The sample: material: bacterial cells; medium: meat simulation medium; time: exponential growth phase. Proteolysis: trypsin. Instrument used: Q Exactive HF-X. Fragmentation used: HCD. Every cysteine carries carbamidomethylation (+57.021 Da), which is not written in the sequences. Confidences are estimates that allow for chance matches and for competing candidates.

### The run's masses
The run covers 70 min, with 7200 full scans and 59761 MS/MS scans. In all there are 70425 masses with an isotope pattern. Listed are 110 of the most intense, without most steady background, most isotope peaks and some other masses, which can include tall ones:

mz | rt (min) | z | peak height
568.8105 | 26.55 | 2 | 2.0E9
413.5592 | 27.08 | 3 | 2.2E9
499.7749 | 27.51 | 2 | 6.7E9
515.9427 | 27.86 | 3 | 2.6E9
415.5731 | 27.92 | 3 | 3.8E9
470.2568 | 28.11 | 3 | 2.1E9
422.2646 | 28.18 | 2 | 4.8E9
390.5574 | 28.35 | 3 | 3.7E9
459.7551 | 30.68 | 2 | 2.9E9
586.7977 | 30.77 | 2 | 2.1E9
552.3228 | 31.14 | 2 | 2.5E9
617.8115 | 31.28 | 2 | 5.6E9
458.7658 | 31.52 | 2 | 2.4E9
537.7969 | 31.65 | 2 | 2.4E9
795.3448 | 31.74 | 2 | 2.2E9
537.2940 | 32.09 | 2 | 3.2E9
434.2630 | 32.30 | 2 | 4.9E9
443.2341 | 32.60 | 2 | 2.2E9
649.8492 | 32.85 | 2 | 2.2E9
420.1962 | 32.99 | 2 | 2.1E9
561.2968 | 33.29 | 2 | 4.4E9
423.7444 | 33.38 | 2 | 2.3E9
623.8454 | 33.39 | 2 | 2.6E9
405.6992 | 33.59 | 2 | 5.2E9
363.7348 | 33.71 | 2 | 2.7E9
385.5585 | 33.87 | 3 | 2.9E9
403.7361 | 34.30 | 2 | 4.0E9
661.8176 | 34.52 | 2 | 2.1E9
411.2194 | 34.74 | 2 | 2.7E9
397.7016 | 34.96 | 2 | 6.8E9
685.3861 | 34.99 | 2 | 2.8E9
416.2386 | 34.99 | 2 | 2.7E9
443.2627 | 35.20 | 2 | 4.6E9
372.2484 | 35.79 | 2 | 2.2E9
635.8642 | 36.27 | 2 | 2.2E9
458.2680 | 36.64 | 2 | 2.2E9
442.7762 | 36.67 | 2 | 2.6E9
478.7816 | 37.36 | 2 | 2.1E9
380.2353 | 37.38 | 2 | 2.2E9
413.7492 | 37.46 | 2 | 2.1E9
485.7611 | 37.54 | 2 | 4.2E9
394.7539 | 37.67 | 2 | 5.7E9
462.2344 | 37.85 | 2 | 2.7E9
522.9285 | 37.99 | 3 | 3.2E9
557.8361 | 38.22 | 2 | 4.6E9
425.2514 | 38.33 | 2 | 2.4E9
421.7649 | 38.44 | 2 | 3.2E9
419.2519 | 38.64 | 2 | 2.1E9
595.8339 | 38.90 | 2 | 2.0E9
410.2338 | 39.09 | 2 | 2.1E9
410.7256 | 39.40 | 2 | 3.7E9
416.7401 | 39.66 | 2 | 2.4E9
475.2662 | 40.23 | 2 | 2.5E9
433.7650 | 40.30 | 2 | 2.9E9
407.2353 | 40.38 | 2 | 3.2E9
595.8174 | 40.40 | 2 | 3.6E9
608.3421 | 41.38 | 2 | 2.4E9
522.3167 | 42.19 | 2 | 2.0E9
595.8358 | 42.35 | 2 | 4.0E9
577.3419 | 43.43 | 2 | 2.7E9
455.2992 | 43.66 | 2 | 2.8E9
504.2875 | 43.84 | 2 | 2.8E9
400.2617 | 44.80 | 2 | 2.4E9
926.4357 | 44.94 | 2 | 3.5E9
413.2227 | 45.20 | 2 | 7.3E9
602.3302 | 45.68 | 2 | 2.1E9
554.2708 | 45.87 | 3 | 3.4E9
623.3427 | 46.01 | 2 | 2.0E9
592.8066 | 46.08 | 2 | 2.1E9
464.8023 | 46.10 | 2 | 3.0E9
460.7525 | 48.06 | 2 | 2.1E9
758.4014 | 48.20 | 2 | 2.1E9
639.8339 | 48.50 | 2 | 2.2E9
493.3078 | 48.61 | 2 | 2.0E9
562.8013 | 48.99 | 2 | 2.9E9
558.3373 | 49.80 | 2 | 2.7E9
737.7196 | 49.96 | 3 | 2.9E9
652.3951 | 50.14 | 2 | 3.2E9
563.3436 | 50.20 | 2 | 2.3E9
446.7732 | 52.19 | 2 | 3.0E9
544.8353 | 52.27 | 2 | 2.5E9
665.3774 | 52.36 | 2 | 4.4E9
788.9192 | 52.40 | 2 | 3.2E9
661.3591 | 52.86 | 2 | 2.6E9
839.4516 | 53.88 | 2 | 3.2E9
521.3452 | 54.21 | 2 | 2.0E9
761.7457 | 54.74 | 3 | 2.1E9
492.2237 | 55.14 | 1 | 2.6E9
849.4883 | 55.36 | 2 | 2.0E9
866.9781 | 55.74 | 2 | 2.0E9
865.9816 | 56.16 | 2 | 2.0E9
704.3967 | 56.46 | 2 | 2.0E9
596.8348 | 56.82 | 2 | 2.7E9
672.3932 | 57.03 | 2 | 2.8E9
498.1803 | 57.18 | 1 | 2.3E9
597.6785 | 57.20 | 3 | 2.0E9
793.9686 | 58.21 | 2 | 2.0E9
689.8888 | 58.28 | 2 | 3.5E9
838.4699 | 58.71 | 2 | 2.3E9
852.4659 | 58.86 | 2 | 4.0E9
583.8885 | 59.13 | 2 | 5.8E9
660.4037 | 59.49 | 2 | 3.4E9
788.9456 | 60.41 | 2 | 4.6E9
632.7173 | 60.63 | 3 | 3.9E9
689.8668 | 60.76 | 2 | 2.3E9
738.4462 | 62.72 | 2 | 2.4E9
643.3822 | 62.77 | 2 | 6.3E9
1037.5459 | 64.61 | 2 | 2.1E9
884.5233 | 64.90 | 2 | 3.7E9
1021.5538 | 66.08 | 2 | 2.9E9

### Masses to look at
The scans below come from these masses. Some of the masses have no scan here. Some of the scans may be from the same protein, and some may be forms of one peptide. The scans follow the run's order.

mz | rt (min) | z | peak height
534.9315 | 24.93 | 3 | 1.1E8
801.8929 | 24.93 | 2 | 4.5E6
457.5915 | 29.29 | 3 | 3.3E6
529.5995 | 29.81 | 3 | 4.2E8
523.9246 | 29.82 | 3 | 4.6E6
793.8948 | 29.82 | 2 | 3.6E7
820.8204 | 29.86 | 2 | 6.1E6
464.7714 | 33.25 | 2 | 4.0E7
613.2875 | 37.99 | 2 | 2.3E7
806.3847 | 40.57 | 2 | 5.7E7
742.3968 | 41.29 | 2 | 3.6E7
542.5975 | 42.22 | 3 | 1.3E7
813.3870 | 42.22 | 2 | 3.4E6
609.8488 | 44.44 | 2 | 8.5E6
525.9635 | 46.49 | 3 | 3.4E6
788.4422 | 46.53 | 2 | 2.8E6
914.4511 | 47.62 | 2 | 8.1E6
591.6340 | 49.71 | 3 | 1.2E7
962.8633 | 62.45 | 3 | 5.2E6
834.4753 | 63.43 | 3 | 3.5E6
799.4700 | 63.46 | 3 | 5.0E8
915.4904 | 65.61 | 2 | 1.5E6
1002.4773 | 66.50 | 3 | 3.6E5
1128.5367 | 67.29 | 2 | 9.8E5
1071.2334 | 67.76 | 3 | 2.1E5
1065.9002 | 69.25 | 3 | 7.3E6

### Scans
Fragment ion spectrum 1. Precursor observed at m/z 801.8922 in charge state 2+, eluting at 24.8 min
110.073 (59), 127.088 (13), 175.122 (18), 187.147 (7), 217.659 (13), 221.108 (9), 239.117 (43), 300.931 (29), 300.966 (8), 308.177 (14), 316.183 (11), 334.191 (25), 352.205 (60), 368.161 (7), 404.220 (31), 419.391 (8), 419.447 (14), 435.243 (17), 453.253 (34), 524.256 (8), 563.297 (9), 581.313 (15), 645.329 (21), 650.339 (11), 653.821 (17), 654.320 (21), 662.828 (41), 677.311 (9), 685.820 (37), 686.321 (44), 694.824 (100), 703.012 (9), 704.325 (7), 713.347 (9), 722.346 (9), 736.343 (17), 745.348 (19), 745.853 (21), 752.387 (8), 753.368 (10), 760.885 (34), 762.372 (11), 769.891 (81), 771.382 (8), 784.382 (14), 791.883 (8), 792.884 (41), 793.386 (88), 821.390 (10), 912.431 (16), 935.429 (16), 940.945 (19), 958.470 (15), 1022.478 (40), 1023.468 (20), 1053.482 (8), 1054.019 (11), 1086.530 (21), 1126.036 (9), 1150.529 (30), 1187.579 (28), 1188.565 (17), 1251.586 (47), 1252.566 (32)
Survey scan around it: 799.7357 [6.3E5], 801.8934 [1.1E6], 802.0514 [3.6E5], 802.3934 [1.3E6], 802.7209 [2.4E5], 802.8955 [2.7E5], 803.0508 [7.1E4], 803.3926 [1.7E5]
Proposed peptide: LTHTQSNQEEM[+15.9949]LR, very high
From: ATP synthase epsilon chain (atpC, A0A1D2LG01)
Fragment matches:
y1 175.122
y3 435.243
y6 821.390
y7 935.429
y8 1022.478
y9 1150.529
y10 1251.586
y11^2 694.824
y12^2 745.348
b3 352.205
b4 453.253
b5 581.313
y8-CH4SO 958.470
y9-CH4SO 1086.530
y10-CH4SO 1187.579
y11-CH4SO^2 662.828
y11-H2O^2 685.820
y11-NH3^2 686.321
y12-CH4SO^2 713.347
y12-H2O^2 736.343
b3-H2O 334.191
b5-H2O 563.297
b6-H2O 650.339
a2 187.147
precursor-CH4SO^2 769.891
precursor-H2O^2 792.884
precursor-NH3^2 793.386
immonium H 110.073
y12^2 M+1 745.853

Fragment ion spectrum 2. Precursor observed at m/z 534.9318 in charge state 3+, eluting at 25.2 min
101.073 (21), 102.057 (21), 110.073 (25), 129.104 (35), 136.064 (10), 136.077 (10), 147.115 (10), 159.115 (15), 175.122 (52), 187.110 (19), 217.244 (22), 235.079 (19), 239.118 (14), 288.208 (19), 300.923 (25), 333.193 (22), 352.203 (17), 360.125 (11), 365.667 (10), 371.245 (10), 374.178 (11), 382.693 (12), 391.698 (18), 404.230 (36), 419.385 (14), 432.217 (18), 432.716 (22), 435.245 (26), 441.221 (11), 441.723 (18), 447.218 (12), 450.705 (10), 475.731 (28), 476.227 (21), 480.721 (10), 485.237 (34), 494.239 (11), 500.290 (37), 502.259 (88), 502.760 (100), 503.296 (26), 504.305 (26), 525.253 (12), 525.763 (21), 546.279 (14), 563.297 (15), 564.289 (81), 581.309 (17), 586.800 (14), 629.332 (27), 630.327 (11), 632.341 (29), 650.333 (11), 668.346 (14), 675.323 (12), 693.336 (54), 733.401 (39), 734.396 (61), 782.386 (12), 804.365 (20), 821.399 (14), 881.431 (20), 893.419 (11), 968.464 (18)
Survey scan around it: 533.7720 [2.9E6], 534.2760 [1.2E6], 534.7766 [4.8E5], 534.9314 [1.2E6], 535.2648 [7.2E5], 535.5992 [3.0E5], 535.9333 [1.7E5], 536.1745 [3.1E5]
The same neutral mass as scan 1, at another charge and at about the same time. Shared peaks include that scan's b3, b5, y1, y3 and y6.
Proposed peptide: LTHTQSNQEEM[+15.9949]LR, very high
From: ATP synthase epsilon chain (atpC, A0A1D2LG01)
Fragment matches:
y1 175.122
y2 288.208
y3 435.245
y4 564.289
y5 693.336
y6 821.399
b3 352.203
b5 581.309
b6 668.346
b7 782.386
b7^2 391.698
y3-CH4SO 371.245
y4-CH4SO 500.290
y4-H2O 546.279
y5-CH4SO 629.332
y5-H2O 675.323
y6-NH3 804.365
b5-H2O 563.297
b6-H2O 650.333
b7-H2O^2 382.693
b8-NH3 893.419
b8-NH3^2 447.218
immonium Q 101.073
immonium E 102.057
immonium H 110.073

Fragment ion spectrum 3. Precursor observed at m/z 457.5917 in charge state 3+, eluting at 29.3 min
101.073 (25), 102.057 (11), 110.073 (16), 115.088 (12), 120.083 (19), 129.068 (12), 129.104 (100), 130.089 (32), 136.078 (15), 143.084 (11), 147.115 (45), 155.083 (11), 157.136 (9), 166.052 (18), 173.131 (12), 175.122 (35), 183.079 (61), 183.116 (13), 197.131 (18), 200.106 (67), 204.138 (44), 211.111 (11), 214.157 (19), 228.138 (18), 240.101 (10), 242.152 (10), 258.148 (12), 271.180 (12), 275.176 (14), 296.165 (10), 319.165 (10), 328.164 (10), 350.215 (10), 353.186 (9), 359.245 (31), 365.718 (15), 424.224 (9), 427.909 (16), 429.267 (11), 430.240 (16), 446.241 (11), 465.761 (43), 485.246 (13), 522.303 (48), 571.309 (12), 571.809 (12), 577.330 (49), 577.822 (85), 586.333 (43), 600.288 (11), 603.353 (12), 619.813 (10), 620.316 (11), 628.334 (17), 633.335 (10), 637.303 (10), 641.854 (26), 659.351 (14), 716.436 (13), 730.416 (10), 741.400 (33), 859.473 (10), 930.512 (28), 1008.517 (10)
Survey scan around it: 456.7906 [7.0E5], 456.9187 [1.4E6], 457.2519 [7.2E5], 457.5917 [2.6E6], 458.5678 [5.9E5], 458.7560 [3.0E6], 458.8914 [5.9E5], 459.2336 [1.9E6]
Proposed peptide: AQQLAEIRGEQK, very high
From: Peptide chain release factor 2 (prfB, A0A291BYI4)
Fragment matches:
y1 147.115
y2 275.176
y6^2 365.718
y7 859.473
y7^2 430.240
y8 930.512
y8^2 465.761
y9^2 522.303
y10^2 586.333
b2 200.106
b3 328.164
y1-H2O 129.104
y1-NH3 130.089
y2-NH3 258.148
y10-H2O^2 577.330
y10-NH3^2 577.822
y11-NH3^2 641.854
b2-NH3 183.079
b4-NH3 424.224
int QL-CO 214.157
int QL 242.152
immonium Q 101.073
immonium E 102.057

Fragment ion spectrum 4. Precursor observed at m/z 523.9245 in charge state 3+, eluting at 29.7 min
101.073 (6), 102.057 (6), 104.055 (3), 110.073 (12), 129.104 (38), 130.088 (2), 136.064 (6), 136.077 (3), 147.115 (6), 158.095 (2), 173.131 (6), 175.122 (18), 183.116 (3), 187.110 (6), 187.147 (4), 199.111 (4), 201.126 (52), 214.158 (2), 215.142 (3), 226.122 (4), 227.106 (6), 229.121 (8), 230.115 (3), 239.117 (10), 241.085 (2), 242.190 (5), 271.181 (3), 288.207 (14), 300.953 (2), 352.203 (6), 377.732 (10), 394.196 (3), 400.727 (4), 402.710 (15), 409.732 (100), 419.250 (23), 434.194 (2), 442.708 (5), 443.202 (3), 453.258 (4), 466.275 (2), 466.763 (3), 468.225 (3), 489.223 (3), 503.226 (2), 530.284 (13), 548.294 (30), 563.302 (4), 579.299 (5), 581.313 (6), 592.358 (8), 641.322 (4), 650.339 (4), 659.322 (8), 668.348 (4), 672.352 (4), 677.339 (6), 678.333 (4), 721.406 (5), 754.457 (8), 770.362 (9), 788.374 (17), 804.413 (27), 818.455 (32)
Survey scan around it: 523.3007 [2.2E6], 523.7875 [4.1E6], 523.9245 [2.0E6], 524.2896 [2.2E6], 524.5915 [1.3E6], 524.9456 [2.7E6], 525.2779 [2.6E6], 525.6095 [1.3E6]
Against scan 1, this peptide measures about 33.02 Da lighter. Shared peaks include scan 1's b3, b5 and y1. Shifted by that mass: that scan's y6 to 788.374.
Proposed peptide: LTHTQSNQ[-17.0265]EEMLR, low; else LTHTQSN[-17.0265]QEEMLR, very low
Localization is not certain.
From: ATP synthase epsilon chain (atpC, A0A1D2LG01), if the peptide is right
Fragment matches for the first candidate:
y1 175.122
y2 288.207
y3 419.250
y4 548.294
y5 677.339
y6 788.374
b2 215.142
b3 352.203
b5 581.313
b6 668.348
y1-NH3 158.095
y2-NH3 271.181
y4-H2O 530.284
y5-H2O 659.322
y6-H2O 770.362
y7-H2O^2 442.708
y7-NH3^2 443.202
b5-H2O 563.302
b6-H2O 650.339
b9-NH3^2 503.226
a2 187.147
int THTQ 468.225
immonium Q 101.073
immonium E 102.057
immonium M 104.055
immonium H 110.073

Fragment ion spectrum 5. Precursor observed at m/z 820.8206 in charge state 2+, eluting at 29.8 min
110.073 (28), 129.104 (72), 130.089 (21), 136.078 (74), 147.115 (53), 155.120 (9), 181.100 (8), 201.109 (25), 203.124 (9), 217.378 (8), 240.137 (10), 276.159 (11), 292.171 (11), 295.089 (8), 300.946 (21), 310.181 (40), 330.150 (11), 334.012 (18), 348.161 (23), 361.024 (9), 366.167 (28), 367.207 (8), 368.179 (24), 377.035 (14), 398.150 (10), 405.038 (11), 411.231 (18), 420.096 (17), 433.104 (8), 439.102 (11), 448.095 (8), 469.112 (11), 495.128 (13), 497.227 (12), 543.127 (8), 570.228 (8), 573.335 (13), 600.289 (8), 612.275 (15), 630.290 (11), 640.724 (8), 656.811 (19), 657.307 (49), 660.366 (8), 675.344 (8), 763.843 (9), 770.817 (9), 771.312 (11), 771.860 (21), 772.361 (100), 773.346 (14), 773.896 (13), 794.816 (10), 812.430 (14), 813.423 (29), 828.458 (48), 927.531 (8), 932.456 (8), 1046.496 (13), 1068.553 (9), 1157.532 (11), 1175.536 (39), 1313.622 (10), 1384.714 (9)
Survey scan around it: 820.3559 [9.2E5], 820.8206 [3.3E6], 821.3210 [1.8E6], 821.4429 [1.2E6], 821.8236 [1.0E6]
Proposed peptide: not identified

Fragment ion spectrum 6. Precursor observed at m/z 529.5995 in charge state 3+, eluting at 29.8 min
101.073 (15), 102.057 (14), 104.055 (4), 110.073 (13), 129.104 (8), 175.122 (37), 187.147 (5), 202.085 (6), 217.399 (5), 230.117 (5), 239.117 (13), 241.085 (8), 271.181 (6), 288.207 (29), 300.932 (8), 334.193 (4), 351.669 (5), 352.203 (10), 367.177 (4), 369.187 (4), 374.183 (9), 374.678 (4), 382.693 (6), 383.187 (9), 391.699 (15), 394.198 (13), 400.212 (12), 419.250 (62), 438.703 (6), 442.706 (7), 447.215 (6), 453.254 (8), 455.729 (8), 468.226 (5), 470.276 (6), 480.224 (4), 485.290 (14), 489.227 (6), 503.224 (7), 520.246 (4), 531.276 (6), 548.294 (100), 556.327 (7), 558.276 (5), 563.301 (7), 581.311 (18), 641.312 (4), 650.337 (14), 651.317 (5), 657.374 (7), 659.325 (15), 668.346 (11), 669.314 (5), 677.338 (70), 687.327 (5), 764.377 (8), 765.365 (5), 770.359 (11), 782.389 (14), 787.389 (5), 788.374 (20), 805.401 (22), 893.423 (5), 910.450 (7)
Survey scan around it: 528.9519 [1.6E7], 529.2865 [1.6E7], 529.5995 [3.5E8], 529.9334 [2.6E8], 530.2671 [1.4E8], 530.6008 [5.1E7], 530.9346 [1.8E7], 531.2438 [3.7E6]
Relative to scan 1, this peptide measures about 15.99 Da lighter. Recurring here: that scan's b3, b4, b5 and y1. Moved by the same mass: scan 1's y3 to 419.250, y6 to 805.401.
Proposed peptide: LTHTQSNQEEMLR, very high
From: ATP synthase epsilon chain (atpC, A0A1D2LG01)
Fragment matches:
y1 175.122
y2 288.207
y3 419.250
y4 548.294
y5 677.338
y6 805.401
b3 352.203
b4 453.254
b5 581.311
b6 668.346
b7 782.389
b7^2 391.699
b8 910.450
b8^2 455.729
b9^2 520.246
y2-NH3 271.181
y5-H2O 659.325
y6-H2O 787.389
y6-NH3 788.374
y6-H2O^2 394.198
b3-H2O 334.193
b5-H2O 563.301
b6-H2O 650.337
b6-NH3 651.317
b7-H2O 764.377
b7-NH3 765.365
b7-H2O^2 382.693
b7-NH3^2 383.187
b8-NH3 893.423
b8-NH3^2 447.215
a2 187.147
int SN 202.085
int TQ 230.117
int TH 239.117
int HTQ 367.177
int EML 374.183
int THTQ 468.226
int EEML 503.224
immonium Q 101.073
immonium E 102.057
immonium M 104.055
immonium H 110.073

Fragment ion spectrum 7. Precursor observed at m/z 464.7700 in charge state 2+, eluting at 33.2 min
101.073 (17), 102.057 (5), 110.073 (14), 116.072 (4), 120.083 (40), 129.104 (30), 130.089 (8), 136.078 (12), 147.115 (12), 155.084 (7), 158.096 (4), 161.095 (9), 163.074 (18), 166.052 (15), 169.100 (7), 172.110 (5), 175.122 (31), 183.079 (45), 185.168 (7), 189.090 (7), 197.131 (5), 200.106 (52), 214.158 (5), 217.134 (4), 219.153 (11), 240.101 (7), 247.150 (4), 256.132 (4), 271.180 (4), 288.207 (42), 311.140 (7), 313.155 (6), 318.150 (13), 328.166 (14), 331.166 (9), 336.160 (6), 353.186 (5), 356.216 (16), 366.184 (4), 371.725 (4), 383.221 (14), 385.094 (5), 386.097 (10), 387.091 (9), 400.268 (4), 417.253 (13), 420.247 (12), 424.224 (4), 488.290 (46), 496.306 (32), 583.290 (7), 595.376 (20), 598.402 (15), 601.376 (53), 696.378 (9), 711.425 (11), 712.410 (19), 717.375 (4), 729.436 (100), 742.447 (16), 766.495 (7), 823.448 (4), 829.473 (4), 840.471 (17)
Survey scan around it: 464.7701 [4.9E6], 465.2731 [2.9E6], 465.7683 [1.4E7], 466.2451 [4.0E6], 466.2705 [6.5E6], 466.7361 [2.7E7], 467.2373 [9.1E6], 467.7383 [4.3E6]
Against scan 3, this peptide measures about 442.23 Da lighter. Recurring here: scan 3's b2 and b3. Shifted by that mass: scan 3's y7 to 417.253 (y3 here), y8 to 488.290 (y4 here).
Proposed peptide: AQQLAEIR, very high
From: Peptide chain release factor 2 (prfB, A0A291BYI4)
Fragment matches:
y1 175.122
y2 288.207
y3 417.253
y4 488.290
y5 601.376
y6 729.436
b2 200.106
b3 328.166
y1-NH3 158.096
y2-NH3 271.180
y6-H2O 711.425
y6-NH3 712.410
y6-H2O^2 356.216
y7-NH3 840.471
y7-H2O^2 420.247
b2-NH3 183.079
b3-NH3 311.140
b4-NH3 424.224
a2 172.110
immonium Q 101.073
immonium E 102.057
Likely interfering peptide: TSFVIAHR/2 at m/z 465.77, with b2 189.090, b3 336.160, y3 383.221, y4 496.306, y5 595.376, y6 742.447

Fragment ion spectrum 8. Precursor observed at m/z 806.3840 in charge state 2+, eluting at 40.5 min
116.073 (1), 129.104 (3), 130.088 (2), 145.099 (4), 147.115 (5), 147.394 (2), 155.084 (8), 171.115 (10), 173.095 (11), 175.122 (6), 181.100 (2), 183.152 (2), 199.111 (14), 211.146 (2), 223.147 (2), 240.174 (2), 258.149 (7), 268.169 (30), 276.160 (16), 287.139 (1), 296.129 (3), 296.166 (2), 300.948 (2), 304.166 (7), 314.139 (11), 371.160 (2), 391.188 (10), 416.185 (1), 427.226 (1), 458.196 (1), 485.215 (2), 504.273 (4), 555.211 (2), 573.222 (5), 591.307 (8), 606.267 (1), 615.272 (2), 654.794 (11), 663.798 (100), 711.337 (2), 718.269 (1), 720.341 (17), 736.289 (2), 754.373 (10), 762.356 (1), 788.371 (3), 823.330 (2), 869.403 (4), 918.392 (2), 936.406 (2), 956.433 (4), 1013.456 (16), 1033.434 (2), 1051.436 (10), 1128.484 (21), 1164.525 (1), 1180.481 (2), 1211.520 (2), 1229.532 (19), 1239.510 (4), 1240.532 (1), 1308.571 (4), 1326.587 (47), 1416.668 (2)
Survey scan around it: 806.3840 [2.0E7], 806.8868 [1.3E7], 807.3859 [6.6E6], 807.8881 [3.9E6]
Proposed peptide: ATLPTDGSDYSIDEK, very high
From: Hydroxymethylglutaryl-CoA synthase (mvaS, A0A1D2L756)
Fragment matches:
y1 147.115
y2 276.160
y3 391.188
y4 504.273
y5 591.307
y6 754.373
y7 869.403
y8 956.433
y9 1013.456
y10 1128.484
y11 1229.532
y11^2 615.272
y12 1326.587
y12^2 663.798
y13^2 720.341
b2 173.095
y1-H2O 129.104
y1-NH3 130.088
y2-H2O 258.149
y11-H2O 1211.520
y11-H2O^2 606.267
y12-H2O 1308.571
y12-H2O^2 654.794
y13-H2O^2 711.337
y14-NH3^2 762.356
b2-H2O 155.084
b3-H2O 268.169
a2 145.099
int PT-CO 171.115
int PT-H2O 181.100
int LP-CO 183.152
int PT 199.111
int LP 211.146
int PTD-H2O 296.129
int PTD 314.139
int PTDG 371.160
int LPTD 427.226
int PTDGS 458.196
int PTDGSD 573.222

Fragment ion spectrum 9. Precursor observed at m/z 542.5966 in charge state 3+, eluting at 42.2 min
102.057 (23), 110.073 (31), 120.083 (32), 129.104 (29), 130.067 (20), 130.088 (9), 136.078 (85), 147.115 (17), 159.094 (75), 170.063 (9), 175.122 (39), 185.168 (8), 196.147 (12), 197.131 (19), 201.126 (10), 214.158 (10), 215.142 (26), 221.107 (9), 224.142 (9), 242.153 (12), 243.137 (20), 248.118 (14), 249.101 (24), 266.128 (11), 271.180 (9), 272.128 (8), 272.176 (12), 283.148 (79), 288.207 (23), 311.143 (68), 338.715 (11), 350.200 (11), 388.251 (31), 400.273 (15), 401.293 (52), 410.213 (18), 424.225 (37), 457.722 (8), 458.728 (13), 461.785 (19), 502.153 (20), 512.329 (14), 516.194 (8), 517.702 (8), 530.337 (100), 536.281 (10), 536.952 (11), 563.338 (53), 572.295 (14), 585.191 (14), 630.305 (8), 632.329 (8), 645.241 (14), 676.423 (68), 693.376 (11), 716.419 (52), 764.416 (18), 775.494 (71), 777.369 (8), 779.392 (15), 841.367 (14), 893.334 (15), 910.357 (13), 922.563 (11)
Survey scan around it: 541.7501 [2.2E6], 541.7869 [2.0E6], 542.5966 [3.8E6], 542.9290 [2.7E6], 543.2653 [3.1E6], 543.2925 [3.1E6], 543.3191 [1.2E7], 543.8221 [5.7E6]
Proposed peptide: QHPCGSNEWEIIR, very high
From: DUF951 domain-containing protein (BTBSAS_60085, A0A291BXQ3)
Fragment matches:
y1 175.122
y2 288.207
y3 401.293
y4 530.337
y5 716.419
b2 266.128
b8 910.357
y2-NH3 271.180
y4-H2O 512.329
y5-NH3^2 350.200
b2-H2O 248.118
b2-NH3 249.101
b8-NH3 893.334
int PCGSN 516.194
int PCGSNE 645.241
immonium E 102.057
immonium H 110.073
immonium W 159.094
Likely interfering peptide: YFVLYKPR/2 at m/z 543.32, with y2 272.176, b2 311.143, y3 400.273, b3 410.213, y4 563.338, y5 676.423, y6 775.494, y7 922.563

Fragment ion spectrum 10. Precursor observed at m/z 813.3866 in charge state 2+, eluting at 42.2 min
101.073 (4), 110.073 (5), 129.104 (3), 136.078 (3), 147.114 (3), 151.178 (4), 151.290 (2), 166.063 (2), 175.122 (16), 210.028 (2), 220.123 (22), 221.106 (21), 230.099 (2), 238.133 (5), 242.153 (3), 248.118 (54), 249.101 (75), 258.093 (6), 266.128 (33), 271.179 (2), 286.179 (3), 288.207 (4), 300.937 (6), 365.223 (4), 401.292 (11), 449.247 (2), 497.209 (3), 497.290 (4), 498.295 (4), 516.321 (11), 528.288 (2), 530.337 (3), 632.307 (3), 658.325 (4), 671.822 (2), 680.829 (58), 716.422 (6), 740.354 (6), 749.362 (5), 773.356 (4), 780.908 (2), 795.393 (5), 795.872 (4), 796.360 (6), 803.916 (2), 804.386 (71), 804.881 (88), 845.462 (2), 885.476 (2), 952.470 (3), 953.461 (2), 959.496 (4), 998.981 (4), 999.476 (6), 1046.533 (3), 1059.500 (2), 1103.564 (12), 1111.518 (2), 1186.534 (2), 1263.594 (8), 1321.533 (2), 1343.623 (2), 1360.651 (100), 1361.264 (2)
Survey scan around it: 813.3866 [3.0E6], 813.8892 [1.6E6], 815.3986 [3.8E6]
The same neutral mass as scan 9, in a different charge state and at about the same time. Recurring here: that scan's b2, y1, y2, y3, y4 and y5.
Proposed peptide: QHPCGSNEWEIIR, very high
From: DUF951 domain-containing protein (BTBSAS_60085, A0A291BXQ3)
Fragment matches:
y1 175.122
y2 288.207
y3 401.292
y4 530.337
y5 716.422
y6 845.462
y8 1046.533
y9 1103.564
y10 1263.594
y10^2 632.307
y11 1360.651
y11^2 680.829
y12^2 749.362
b2 266.128
y2-NH3 271.179
y11-NH3 1343.623
y11-H2O^2 671.822
y12-H2O^2 740.354
b2-H2O 248.118
b2-NH3 249.101
a1 101.073
a2 238.133
precursor-H2O^2 804.386
precursor-NH3^2 804.881
int PC-CO 230.099
int PC 258.093
immonium H 110.073

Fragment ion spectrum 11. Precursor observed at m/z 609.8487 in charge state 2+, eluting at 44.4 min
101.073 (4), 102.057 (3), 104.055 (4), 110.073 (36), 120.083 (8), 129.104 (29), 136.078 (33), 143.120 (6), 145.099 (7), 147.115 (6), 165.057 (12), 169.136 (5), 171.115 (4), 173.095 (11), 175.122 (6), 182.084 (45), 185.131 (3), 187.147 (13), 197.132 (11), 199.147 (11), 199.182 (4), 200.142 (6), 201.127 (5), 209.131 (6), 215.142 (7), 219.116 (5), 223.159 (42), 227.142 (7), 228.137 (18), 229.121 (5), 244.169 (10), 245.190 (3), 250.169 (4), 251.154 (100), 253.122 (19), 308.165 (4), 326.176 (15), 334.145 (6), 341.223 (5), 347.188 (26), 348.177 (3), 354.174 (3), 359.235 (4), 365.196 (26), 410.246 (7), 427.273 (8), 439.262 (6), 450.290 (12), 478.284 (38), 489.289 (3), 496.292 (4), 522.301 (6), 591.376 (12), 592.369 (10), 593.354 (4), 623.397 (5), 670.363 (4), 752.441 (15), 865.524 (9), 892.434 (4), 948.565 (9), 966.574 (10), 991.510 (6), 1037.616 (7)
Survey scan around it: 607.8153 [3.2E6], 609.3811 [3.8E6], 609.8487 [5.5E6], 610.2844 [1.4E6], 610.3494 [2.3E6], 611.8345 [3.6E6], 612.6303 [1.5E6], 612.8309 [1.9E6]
Proposed peptide: no peptide assigned

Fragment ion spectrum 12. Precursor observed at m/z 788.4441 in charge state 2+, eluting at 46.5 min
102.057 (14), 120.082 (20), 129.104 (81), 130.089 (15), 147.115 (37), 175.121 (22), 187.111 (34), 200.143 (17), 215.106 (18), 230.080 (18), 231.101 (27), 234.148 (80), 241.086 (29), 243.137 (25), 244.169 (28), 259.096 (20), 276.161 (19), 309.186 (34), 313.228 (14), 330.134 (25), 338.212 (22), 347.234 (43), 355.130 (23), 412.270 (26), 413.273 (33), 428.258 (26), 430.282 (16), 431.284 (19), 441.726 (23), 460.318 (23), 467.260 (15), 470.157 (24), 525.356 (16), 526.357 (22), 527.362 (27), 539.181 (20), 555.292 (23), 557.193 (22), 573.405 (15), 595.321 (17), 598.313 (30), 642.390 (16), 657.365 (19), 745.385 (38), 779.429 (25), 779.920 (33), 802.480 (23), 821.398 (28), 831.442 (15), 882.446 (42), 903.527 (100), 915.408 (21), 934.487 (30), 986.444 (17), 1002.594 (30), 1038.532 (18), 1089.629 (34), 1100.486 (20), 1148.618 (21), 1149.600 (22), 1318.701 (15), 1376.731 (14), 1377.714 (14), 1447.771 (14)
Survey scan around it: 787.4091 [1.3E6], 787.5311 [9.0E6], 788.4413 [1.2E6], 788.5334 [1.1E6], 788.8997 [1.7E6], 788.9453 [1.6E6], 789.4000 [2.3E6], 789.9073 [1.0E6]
Proposed peptide: KALDTIITTVDEEK, high
From: Hydroxymethylglutaryl-CoA synthase (mvaS, A0A1D2L756)
Fragment matches:
y1 147.115
y2 276.161
y7 821.398
y8 934.487
y10 1148.618
y12 1376.731
y13 1447.771
b2 200.143
b3 313.228
b4 428.258
b6 642.390
y1-H2O 129.104
y1-NH3 130.089
precursor-H2O^2 779.429
precursor-NH3^2 779.920
immonium E 102.057

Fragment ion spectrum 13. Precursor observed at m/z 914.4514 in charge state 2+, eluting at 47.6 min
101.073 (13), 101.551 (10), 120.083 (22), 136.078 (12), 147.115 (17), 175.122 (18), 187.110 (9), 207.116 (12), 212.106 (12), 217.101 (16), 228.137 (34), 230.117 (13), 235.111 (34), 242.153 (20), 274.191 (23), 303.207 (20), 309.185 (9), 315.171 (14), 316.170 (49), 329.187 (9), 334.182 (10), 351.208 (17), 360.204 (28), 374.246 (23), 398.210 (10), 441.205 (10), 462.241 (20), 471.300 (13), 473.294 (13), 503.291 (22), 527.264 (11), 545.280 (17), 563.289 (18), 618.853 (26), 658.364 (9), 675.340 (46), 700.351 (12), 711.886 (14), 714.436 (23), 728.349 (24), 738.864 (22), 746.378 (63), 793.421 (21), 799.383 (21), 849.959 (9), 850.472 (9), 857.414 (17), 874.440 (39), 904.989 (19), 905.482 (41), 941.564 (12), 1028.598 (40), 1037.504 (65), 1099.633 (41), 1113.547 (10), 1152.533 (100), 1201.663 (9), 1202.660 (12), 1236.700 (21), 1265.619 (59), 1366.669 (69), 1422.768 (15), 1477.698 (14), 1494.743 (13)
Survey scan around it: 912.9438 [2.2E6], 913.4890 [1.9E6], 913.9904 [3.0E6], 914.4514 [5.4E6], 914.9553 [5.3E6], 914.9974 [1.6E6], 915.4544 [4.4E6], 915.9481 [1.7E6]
Proposed peptide: FSVQTLDYQAGDEAGVK, very high
From: Peptide chain release factor 2 (prfB, A0A291BYI4)
Fragment matches:
y1 147.115
y3 303.207
y4 374.246
y5 503.291
y7 675.340
y8 746.378
y9 874.440
y10 1037.504
y11 1152.533
y12 1265.619
y13 1366.669
b2 235.111
b3 334.182
b4 462.241
b5 563.289
y9-NH3 857.414
y14-NH3 1477.698
y14-H2O^2 738.864
b2-H2O 217.101
b3-H2O 316.170
b5-H2O 545.280
b6-H2O 658.364
a2 207.116
int SV 187.110
int QT-H2O 212.106
int VQ 228.137
int QT 230.117
int SVQ 315.171
int VQT 329.187
immonium Q 101.073
immonium F 120.083
immonium Y 136.078

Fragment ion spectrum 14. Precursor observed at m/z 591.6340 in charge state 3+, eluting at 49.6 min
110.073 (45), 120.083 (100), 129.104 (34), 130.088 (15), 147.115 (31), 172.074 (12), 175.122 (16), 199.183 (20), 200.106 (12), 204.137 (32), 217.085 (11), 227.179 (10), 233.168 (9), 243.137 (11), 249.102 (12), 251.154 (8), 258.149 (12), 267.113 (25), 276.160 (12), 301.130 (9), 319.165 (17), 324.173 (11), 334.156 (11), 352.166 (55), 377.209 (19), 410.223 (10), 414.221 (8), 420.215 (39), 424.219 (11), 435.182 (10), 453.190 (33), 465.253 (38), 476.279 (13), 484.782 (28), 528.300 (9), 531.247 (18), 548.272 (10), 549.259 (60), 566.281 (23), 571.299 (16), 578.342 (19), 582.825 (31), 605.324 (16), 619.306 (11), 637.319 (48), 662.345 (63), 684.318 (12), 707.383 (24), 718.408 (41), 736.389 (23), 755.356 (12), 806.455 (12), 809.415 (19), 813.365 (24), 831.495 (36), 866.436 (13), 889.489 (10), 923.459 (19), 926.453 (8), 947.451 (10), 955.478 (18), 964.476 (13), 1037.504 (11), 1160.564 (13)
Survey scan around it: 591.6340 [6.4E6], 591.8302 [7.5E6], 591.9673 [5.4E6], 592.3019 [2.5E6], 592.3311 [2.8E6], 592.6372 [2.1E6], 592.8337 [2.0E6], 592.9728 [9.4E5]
Proposed peptide: EHWIAVNGGFLETDGK, very high
From: ATP synthase epsilon chain (atpC, A0A1D2LG01)
Fragment matches:
y1 147.115
y2 204.137
y3 319.165
y4 420.215
y5 549.259
y6 662.345
y7 809.415
y8 866.436
y9 923.459
y10 1037.504
b2 267.113
b3 453.190
b4 566.281
b5 637.319
b6 736.389
b9 964.476
y1-H2O 129.104
y1-NH3 130.088
y5-H2O 531.247
b2-H2O 249.102
b3-H2O 435.182
b4-H2O 548.272
b5-H2O 619.306
b9-NH3 947.451
int NG 172.074
int TD 217.085
int LE 243.137
immonium H 110.073
immonium F 120.083

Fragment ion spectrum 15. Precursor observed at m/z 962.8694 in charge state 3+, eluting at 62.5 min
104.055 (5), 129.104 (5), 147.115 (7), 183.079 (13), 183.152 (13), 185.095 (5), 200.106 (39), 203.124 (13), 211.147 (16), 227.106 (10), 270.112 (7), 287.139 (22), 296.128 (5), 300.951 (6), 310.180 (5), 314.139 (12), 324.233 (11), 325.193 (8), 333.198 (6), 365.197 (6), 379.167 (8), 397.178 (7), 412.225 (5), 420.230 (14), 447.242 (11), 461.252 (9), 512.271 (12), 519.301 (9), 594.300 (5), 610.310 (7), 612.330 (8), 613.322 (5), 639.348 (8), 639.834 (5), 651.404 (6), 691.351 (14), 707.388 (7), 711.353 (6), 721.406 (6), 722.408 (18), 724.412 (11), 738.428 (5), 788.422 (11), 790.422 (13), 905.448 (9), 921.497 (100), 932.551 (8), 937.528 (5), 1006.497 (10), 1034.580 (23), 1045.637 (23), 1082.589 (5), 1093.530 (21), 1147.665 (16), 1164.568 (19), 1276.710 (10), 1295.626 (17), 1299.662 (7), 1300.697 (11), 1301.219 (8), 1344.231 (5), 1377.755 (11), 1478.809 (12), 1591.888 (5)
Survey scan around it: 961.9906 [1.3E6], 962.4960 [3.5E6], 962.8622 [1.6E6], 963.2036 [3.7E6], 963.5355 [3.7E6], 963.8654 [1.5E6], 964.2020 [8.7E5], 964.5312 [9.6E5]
Proposed peptide: AQSPININVGETALTTELLPLTYHYK, high
From: Carbonic anhydrase (BTBSAS_10144, A0A1D2KNE6)
Fragment matches:
y1 147.115
y2 310.180
y3 447.242
y4 610.310
y5 711.353
y7 921.497
y7^2 461.252
y8 1034.580
y9 1147.665
y10 1276.710
y11 1377.755
y12 1478.809
y13 1591.888
y24^2 1344.231
b2 200.106
b3 287.139
b7 724.412
b9 937.528
y1-H2O 129.104
b2-NH3 183.079
b3-NH3 270.112
b6-NH3 594.300
b7-NH3 707.388
int PI-CO 183.152
int SP 185.095
int PI 211.147
int LLP 324.233
int PIN 325.193
int SPIN 412.225

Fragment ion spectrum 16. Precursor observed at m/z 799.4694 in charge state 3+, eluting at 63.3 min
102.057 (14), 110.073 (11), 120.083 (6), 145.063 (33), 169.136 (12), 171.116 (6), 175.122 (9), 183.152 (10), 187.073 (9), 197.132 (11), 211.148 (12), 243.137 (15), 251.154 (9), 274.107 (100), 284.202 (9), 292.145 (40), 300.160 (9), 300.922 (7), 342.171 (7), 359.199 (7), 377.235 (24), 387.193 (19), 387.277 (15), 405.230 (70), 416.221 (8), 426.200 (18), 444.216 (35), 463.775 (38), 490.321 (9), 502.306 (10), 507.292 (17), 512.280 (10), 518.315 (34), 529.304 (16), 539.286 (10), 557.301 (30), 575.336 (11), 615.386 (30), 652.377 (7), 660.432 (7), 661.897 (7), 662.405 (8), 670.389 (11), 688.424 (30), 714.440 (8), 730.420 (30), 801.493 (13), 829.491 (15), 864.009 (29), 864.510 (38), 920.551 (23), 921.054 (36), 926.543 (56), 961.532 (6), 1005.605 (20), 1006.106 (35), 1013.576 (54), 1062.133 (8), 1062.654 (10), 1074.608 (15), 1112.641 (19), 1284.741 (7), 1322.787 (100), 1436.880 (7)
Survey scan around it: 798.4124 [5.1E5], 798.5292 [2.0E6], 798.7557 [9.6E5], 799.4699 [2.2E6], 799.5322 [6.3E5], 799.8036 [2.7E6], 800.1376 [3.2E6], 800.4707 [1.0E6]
Proposed peptide: SGELGILPGHIPLVSPVDIDIVR, very high
From: ATP synthase epsilon chain (atpC, A0A1D2LG01)
Fragment matches:
y1 175.122
y3 387.277
y4 502.306
y5 615.386
y6 730.420
y7 829.491
y8 926.543
y8^2 463.775
y9 1013.576
y9^2 507.292
y10 1112.641
y12 1322.787
y12^2 661.897
y16^2 864.009
y17^2 920.551
y19^2 1005.605
b2 145.063
b3 274.107
b4 387.193
b5 444.216
b6 557.301
b7 670.389
b10 961.532
b11 1074.608
b13 1284.741
b5-H2O 426.200
b6-H2O 539.286
b7-H2O 652.377
a4 359.199
a5 416.221
a6 529.304
int PV-CO 169.136
int LG 171.116
int LP-CO 183.152
int GE 187.073
int PV 197.132
int LP 211.148
int EL 243.137
int HI 251.154
int LGI 284.202
int PGH 292.145
int GEL 300.160
int LPGH 405.230
immonium E 102.057
immonium H 110.073
y12^2 M+1 662.405
y16^2 M+1 864.510
y17^2 M+1 921.054
y19^2 M+1 1006.106

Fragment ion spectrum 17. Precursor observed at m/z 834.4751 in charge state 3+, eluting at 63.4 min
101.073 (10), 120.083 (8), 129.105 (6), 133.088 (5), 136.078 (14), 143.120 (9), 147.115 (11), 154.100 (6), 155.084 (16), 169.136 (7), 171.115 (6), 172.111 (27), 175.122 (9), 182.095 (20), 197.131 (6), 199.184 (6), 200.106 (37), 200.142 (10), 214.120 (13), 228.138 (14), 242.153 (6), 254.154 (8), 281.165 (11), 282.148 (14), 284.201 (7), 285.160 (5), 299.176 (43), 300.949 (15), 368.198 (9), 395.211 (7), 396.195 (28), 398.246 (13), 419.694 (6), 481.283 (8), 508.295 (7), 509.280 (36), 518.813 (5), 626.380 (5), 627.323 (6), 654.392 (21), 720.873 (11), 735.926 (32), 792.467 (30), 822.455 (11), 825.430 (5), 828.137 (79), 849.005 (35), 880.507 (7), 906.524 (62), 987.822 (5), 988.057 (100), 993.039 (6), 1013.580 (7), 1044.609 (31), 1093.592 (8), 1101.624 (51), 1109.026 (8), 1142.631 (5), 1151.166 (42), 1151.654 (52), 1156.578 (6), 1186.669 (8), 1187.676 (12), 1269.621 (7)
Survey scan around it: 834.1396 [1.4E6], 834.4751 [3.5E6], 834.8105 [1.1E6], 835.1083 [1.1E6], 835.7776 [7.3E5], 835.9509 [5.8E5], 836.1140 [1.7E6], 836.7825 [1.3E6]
Proposed peptide: QAVNLYDLLYGTIRPVQPLNGR as its M+1 isotope, very high
From: Carbonic anhydrase (BTBSAS_10144, A0A1D2KNE6)
Fragment matches:
y1 175.122
y8 880.507
y9^2 518.813
y12^2 654.392
y13^2 735.926
y14^2 792.467
y15^2 849.005
y16^2 906.524
y17^2 988.057
y18^2 1044.609
y19^2 1101.624
y20^2 1151.166
y21^2 1186.669
b2 200.106
b3 299.176
b2-H2O 182.095
b3-H2O 281.165
b3-NH3 282.148
b4-H2O 395.211
b4-NH3 396.195
b5-H2O 508.295
b5-NH3 509.280
a1 101.073
a2 172.111
precursor-H2O^3 828.137
int AV-CO 143.120
int PV-CO 169.136
int AV 171.115
int PV 197.131
int NL-CO 200.142
int VN 214.120
int NL 228.138
int AVN 285.160
int AVNL 398.246
immonium Y 136.078

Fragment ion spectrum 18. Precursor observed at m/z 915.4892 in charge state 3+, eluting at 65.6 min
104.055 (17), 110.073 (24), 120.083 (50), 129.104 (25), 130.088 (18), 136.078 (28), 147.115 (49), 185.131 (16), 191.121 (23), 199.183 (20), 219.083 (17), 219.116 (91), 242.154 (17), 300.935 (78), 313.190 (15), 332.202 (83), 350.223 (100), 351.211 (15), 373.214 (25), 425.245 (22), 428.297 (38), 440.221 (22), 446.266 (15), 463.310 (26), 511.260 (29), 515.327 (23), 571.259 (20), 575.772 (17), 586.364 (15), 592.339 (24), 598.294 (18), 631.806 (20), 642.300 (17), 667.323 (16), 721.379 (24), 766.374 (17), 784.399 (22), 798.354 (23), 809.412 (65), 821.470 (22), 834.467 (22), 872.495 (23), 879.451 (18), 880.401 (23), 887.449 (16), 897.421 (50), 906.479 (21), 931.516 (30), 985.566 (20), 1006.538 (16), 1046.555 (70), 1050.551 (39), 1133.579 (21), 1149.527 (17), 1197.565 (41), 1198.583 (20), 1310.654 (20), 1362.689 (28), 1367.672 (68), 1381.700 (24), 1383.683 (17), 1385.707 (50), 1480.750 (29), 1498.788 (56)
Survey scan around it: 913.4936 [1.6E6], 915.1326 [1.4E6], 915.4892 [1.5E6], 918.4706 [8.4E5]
Proposed peptide: unidentified

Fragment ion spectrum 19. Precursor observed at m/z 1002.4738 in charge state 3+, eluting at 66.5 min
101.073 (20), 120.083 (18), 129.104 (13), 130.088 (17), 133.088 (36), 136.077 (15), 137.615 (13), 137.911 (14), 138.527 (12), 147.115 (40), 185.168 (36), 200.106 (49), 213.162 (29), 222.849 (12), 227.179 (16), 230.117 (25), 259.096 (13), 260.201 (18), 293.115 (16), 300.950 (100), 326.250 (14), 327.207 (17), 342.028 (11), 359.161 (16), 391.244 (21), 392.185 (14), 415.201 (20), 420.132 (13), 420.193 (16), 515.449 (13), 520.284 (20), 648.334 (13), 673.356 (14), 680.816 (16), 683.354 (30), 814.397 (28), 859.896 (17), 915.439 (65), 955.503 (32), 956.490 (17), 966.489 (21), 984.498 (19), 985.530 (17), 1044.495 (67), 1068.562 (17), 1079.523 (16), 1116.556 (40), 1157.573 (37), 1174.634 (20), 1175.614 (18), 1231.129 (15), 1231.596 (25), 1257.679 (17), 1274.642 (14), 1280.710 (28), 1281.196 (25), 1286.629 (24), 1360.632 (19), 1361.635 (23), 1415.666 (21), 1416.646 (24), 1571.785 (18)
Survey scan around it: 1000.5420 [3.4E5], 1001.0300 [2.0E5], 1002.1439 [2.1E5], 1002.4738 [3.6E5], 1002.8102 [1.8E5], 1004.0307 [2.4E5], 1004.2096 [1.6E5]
Proposed peptide: AQYEVFHQIDETQEELETMYEMLK as its M+1 isotope, very high
From: Peptide chain release factor 2 (prfB, A0A291BYI4)
Fragment matches:
y1 147.115
y2 260.201
y3 391.244
y4 520.284
y5 683.354
y6 814.397
y7 915.439
y8 1044.495
y9 1157.573
y10 1286.629
y11 1415.666
b2 200.106
b9 1116.556
b10 1231.596
b11 1360.632
b11^2 680.816
b14^2 859.896
y1-H2O 129.104
y1-NH3 130.088
int ETQ 359.161
int YEV 392.185
immonium Q 101.073
immonium F 120.083
immonium Y 136.077
b11 M+1 1361.635

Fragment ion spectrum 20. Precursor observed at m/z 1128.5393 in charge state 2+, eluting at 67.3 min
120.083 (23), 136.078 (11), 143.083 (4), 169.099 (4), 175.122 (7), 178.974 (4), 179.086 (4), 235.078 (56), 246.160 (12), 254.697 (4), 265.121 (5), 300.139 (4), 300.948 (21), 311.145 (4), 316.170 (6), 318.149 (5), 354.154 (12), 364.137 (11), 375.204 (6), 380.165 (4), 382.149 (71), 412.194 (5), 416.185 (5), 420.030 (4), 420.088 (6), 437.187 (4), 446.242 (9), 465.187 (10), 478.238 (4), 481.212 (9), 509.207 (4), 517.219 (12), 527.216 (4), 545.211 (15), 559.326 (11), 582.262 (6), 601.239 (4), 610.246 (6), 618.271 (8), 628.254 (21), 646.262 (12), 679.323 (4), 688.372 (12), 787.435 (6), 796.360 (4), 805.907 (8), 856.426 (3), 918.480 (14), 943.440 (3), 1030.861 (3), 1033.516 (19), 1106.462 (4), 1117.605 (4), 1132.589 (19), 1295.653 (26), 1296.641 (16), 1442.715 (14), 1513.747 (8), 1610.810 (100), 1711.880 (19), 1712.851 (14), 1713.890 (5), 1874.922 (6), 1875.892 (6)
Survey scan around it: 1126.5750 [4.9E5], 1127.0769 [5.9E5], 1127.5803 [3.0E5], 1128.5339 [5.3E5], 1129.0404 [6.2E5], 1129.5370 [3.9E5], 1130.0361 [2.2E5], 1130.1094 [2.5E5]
Proposed peptide: M[+15.9949]SFYTPAFYVDMVELAEAR, very high
From: Hydroxymethylglutaryl-CoA synthase (mvaS, A0A1D2L756)
Fragment matches:
y1 175.122
y2 246.160
y3 375.204
y4 446.242
y5 559.326
y6 688.372
y7 787.435
y8 918.480
y9 1033.516
y10 1132.589
y11 1295.653
y12 1442.715
y13 1513.747
y14 1610.810
y14^2 805.907
y15 1711.880
y15^2 856.426
y16 1874.922
b2 235.078
b3 382.149
b4 545.211
b5 646.262
b3-CH4SO 318.149
b3-H2O 364.137
b4-CH4SO 481.212
b5-CH4SO 582.262
b5-H2O 628.254
a3 354.154
a4 517.219
a5 618.271
int PA 169.099
int YT 265.121
int FY 311.145
int PAF 316.170
int FYT 412.194
immonium F 120.083
immonium Y 136.078

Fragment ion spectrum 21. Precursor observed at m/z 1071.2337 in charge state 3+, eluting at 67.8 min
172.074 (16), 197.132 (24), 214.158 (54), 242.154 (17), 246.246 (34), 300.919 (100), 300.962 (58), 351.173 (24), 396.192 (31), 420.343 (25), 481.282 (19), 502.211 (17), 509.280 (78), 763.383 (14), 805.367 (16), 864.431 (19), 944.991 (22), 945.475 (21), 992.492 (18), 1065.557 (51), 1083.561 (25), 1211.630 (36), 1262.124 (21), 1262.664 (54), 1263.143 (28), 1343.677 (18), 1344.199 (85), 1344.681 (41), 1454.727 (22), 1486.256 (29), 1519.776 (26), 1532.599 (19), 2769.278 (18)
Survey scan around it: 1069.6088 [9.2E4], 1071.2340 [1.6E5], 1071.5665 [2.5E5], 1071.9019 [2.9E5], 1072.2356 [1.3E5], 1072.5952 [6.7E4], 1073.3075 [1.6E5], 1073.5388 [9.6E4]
Proposed peptide: QIGNIYTGSLYLGLM[+15.9949]SLLEHQTTLTEGSR, high
From: Hydroxymethylglutaryl-CoA synthase (mvaS, A0A1D2L756)
Fragment matches:
y7 763.383
y8 864.431
y9 992.492
y17^2 944.991
y22^2 1211.630
y23^2 1262.124
y24^2 1343.677
b2 242.154
b4-NH3 396.192
b5-NH3 509.280
a2 214.158
precursor-NH3^3 1065.557

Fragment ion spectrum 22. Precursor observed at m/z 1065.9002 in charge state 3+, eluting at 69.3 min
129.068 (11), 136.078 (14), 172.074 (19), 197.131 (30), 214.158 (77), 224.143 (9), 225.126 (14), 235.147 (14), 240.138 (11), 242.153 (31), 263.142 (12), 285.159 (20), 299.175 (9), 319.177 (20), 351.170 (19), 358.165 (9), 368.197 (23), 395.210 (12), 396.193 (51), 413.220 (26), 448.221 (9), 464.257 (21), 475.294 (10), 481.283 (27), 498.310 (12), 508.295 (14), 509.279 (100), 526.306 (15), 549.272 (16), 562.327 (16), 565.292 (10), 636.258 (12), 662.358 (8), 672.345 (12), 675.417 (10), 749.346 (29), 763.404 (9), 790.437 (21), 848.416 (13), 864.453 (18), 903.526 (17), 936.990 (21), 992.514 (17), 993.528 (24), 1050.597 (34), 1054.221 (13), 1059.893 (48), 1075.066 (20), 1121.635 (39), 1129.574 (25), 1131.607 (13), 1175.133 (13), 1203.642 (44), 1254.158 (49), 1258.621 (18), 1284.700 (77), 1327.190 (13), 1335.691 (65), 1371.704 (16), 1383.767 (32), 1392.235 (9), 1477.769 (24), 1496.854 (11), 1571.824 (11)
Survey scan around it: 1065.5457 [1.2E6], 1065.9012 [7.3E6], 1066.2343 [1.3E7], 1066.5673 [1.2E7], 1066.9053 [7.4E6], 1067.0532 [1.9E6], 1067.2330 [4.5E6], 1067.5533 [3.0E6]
Compared with scan 21, the neutral mass is about 16.00 Da lighter. The peaks in common include scan 21's b2 and y9. Moved by the same mass, divided by the ion's charge: that scan's y17^2 to 936.990, y22^2 to 1203.642, y24^2 to 1335.691.
Proposed peptide: QIGNIYTGSLYLGLMSLLEHQTTLTEGSR, very high
From: Hydroxymethylglutaryl-CoA synthase (mvaS, A0A1D2L756)
Fragment matches:
y3 319.177
y4 448.221
y5 549.272
y6 662.358
y7 763.404
y8 864.453
y9 992.514
y10 1129.574
y10^2 565.292
y11 1258.621
y12 1371.704
y14 1571.824
y17^2 936.990
y18^2 993.528
y19^2 1075.066
y20^2 1131.607
y21^2 1175.133
y22^2 1203.642
y23^2 1254.158
y24^2 1335.691
y25^2 1392.235
y27^2 1477.769
b2 242.153
b3 299.175
b4 413.220
b5 526.306
y24-NH3^2 1327.190
b2-H2O 224.143
b2-NH3 225.126
b4-H2O 395.210
b4-NH3 396.193
b5-H2O 508.295
b5-NH3 509.279
b6-NH3 672.345
a2 214.158
a5 498.310
precursor-H2O^3 1059.893
int GN 172.074
int IGN 285.159
immonium Y 136.078

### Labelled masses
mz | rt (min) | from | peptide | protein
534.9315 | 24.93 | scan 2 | LTHTQSNQEEM[+15.9949]LR | atpC
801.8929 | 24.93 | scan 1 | LTHTQSNQEEM[+15.9949]LR | atpC
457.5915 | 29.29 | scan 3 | AQQLAEIRGEQK | prfB
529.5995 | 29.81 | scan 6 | LTHTQSNQEEMLR | atpC
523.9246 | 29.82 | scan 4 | LTHTQSNQ[-17.0265]EEMLR (uncertain) | atpC, if the peptide is right
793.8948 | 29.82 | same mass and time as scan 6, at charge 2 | LTHTQSNQEEMLR | atpC
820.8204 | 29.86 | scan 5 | not assigned | -
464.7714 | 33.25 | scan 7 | AQQLAEIR | prfB
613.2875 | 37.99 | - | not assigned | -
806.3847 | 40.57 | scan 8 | ATLPTDGSDYSIDEK | mvaS
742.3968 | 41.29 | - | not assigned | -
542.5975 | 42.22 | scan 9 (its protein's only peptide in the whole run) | QHPCGSNEWEIIR | DUF951 domain-containing protein (A0A291BXQ3) (rests on one peptide)
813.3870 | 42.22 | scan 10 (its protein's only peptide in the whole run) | QHPCGSNEWEIIR | DUF951 domain-containing protein (A0A291BXQ3) (rests on one peptide)
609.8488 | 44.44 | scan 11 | not assigned | -
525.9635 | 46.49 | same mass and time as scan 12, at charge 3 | KALDTIITTVDEEK | mvaS
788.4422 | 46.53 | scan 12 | KALDTIITTVDEEK | mvaS
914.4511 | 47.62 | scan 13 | FSVQTLDYQAGDEAGVK | prfB
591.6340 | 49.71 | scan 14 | EHWIAVNGGFLETDGK | atpC
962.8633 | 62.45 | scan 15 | AQSPININVGETALTTELLPLTYHYK | Carbonic anhydrase (A0A1D2KNE6)
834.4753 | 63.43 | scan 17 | QAVNLYDLLYGTIRPVQPLNGR as its M+1 isotope | Carbonic anhydrase (A0A1D2KNE6)
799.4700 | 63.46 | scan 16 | SGELGILPGHIPLVSPVDIDIVR | atpC
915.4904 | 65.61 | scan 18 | not assigned | -
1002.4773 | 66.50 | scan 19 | AQYEVFHQIDETQEELETMYEMLK as its M+1 isotope | prfB
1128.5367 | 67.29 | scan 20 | M[+15.9949]SFYTPAFYVDMVELAEAR | mvaS
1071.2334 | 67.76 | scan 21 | QIGNIYTGSLYLGLM[+15.9949]SLLEHQTTLTEGSR | mvaS
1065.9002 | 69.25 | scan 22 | QIGNIYTGSLYLGLMSLLEHQTTLTEGSR | mvaS

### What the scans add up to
- Scans 1, 2, 6, 14 and 16: 3 peptides of ATP synthase epsilon chain (atpC, A0A1D2LG01). These scans cover residues 29-51, 59-74 and 105-117 of its 135 residues. Scan 4 may belong here too.
- Scans 3, 7, 13 and 19: 4 peptides of Peptide chain release factor 2 (prfB, A0A291BYI4). These scans cover residues 57-80, 153-169 and 296-307 of its 360 residues.
- Scans 8, 12, 20, 21 and 22: 4 peptides of Hydroxymethylglutaryl-CoA synthase (mvaS, A0A1D2L756). These scans cover residues 8-26, 242-255, 272-300 and 353-367 of its 388 residues.
- Scans 15 and 17: 2 peptides of Carbonic anhydrase (BTBSAS_10144, A0A1D2KNE6). These scans cover residues 36-61 and 210-231 of its 236 residues.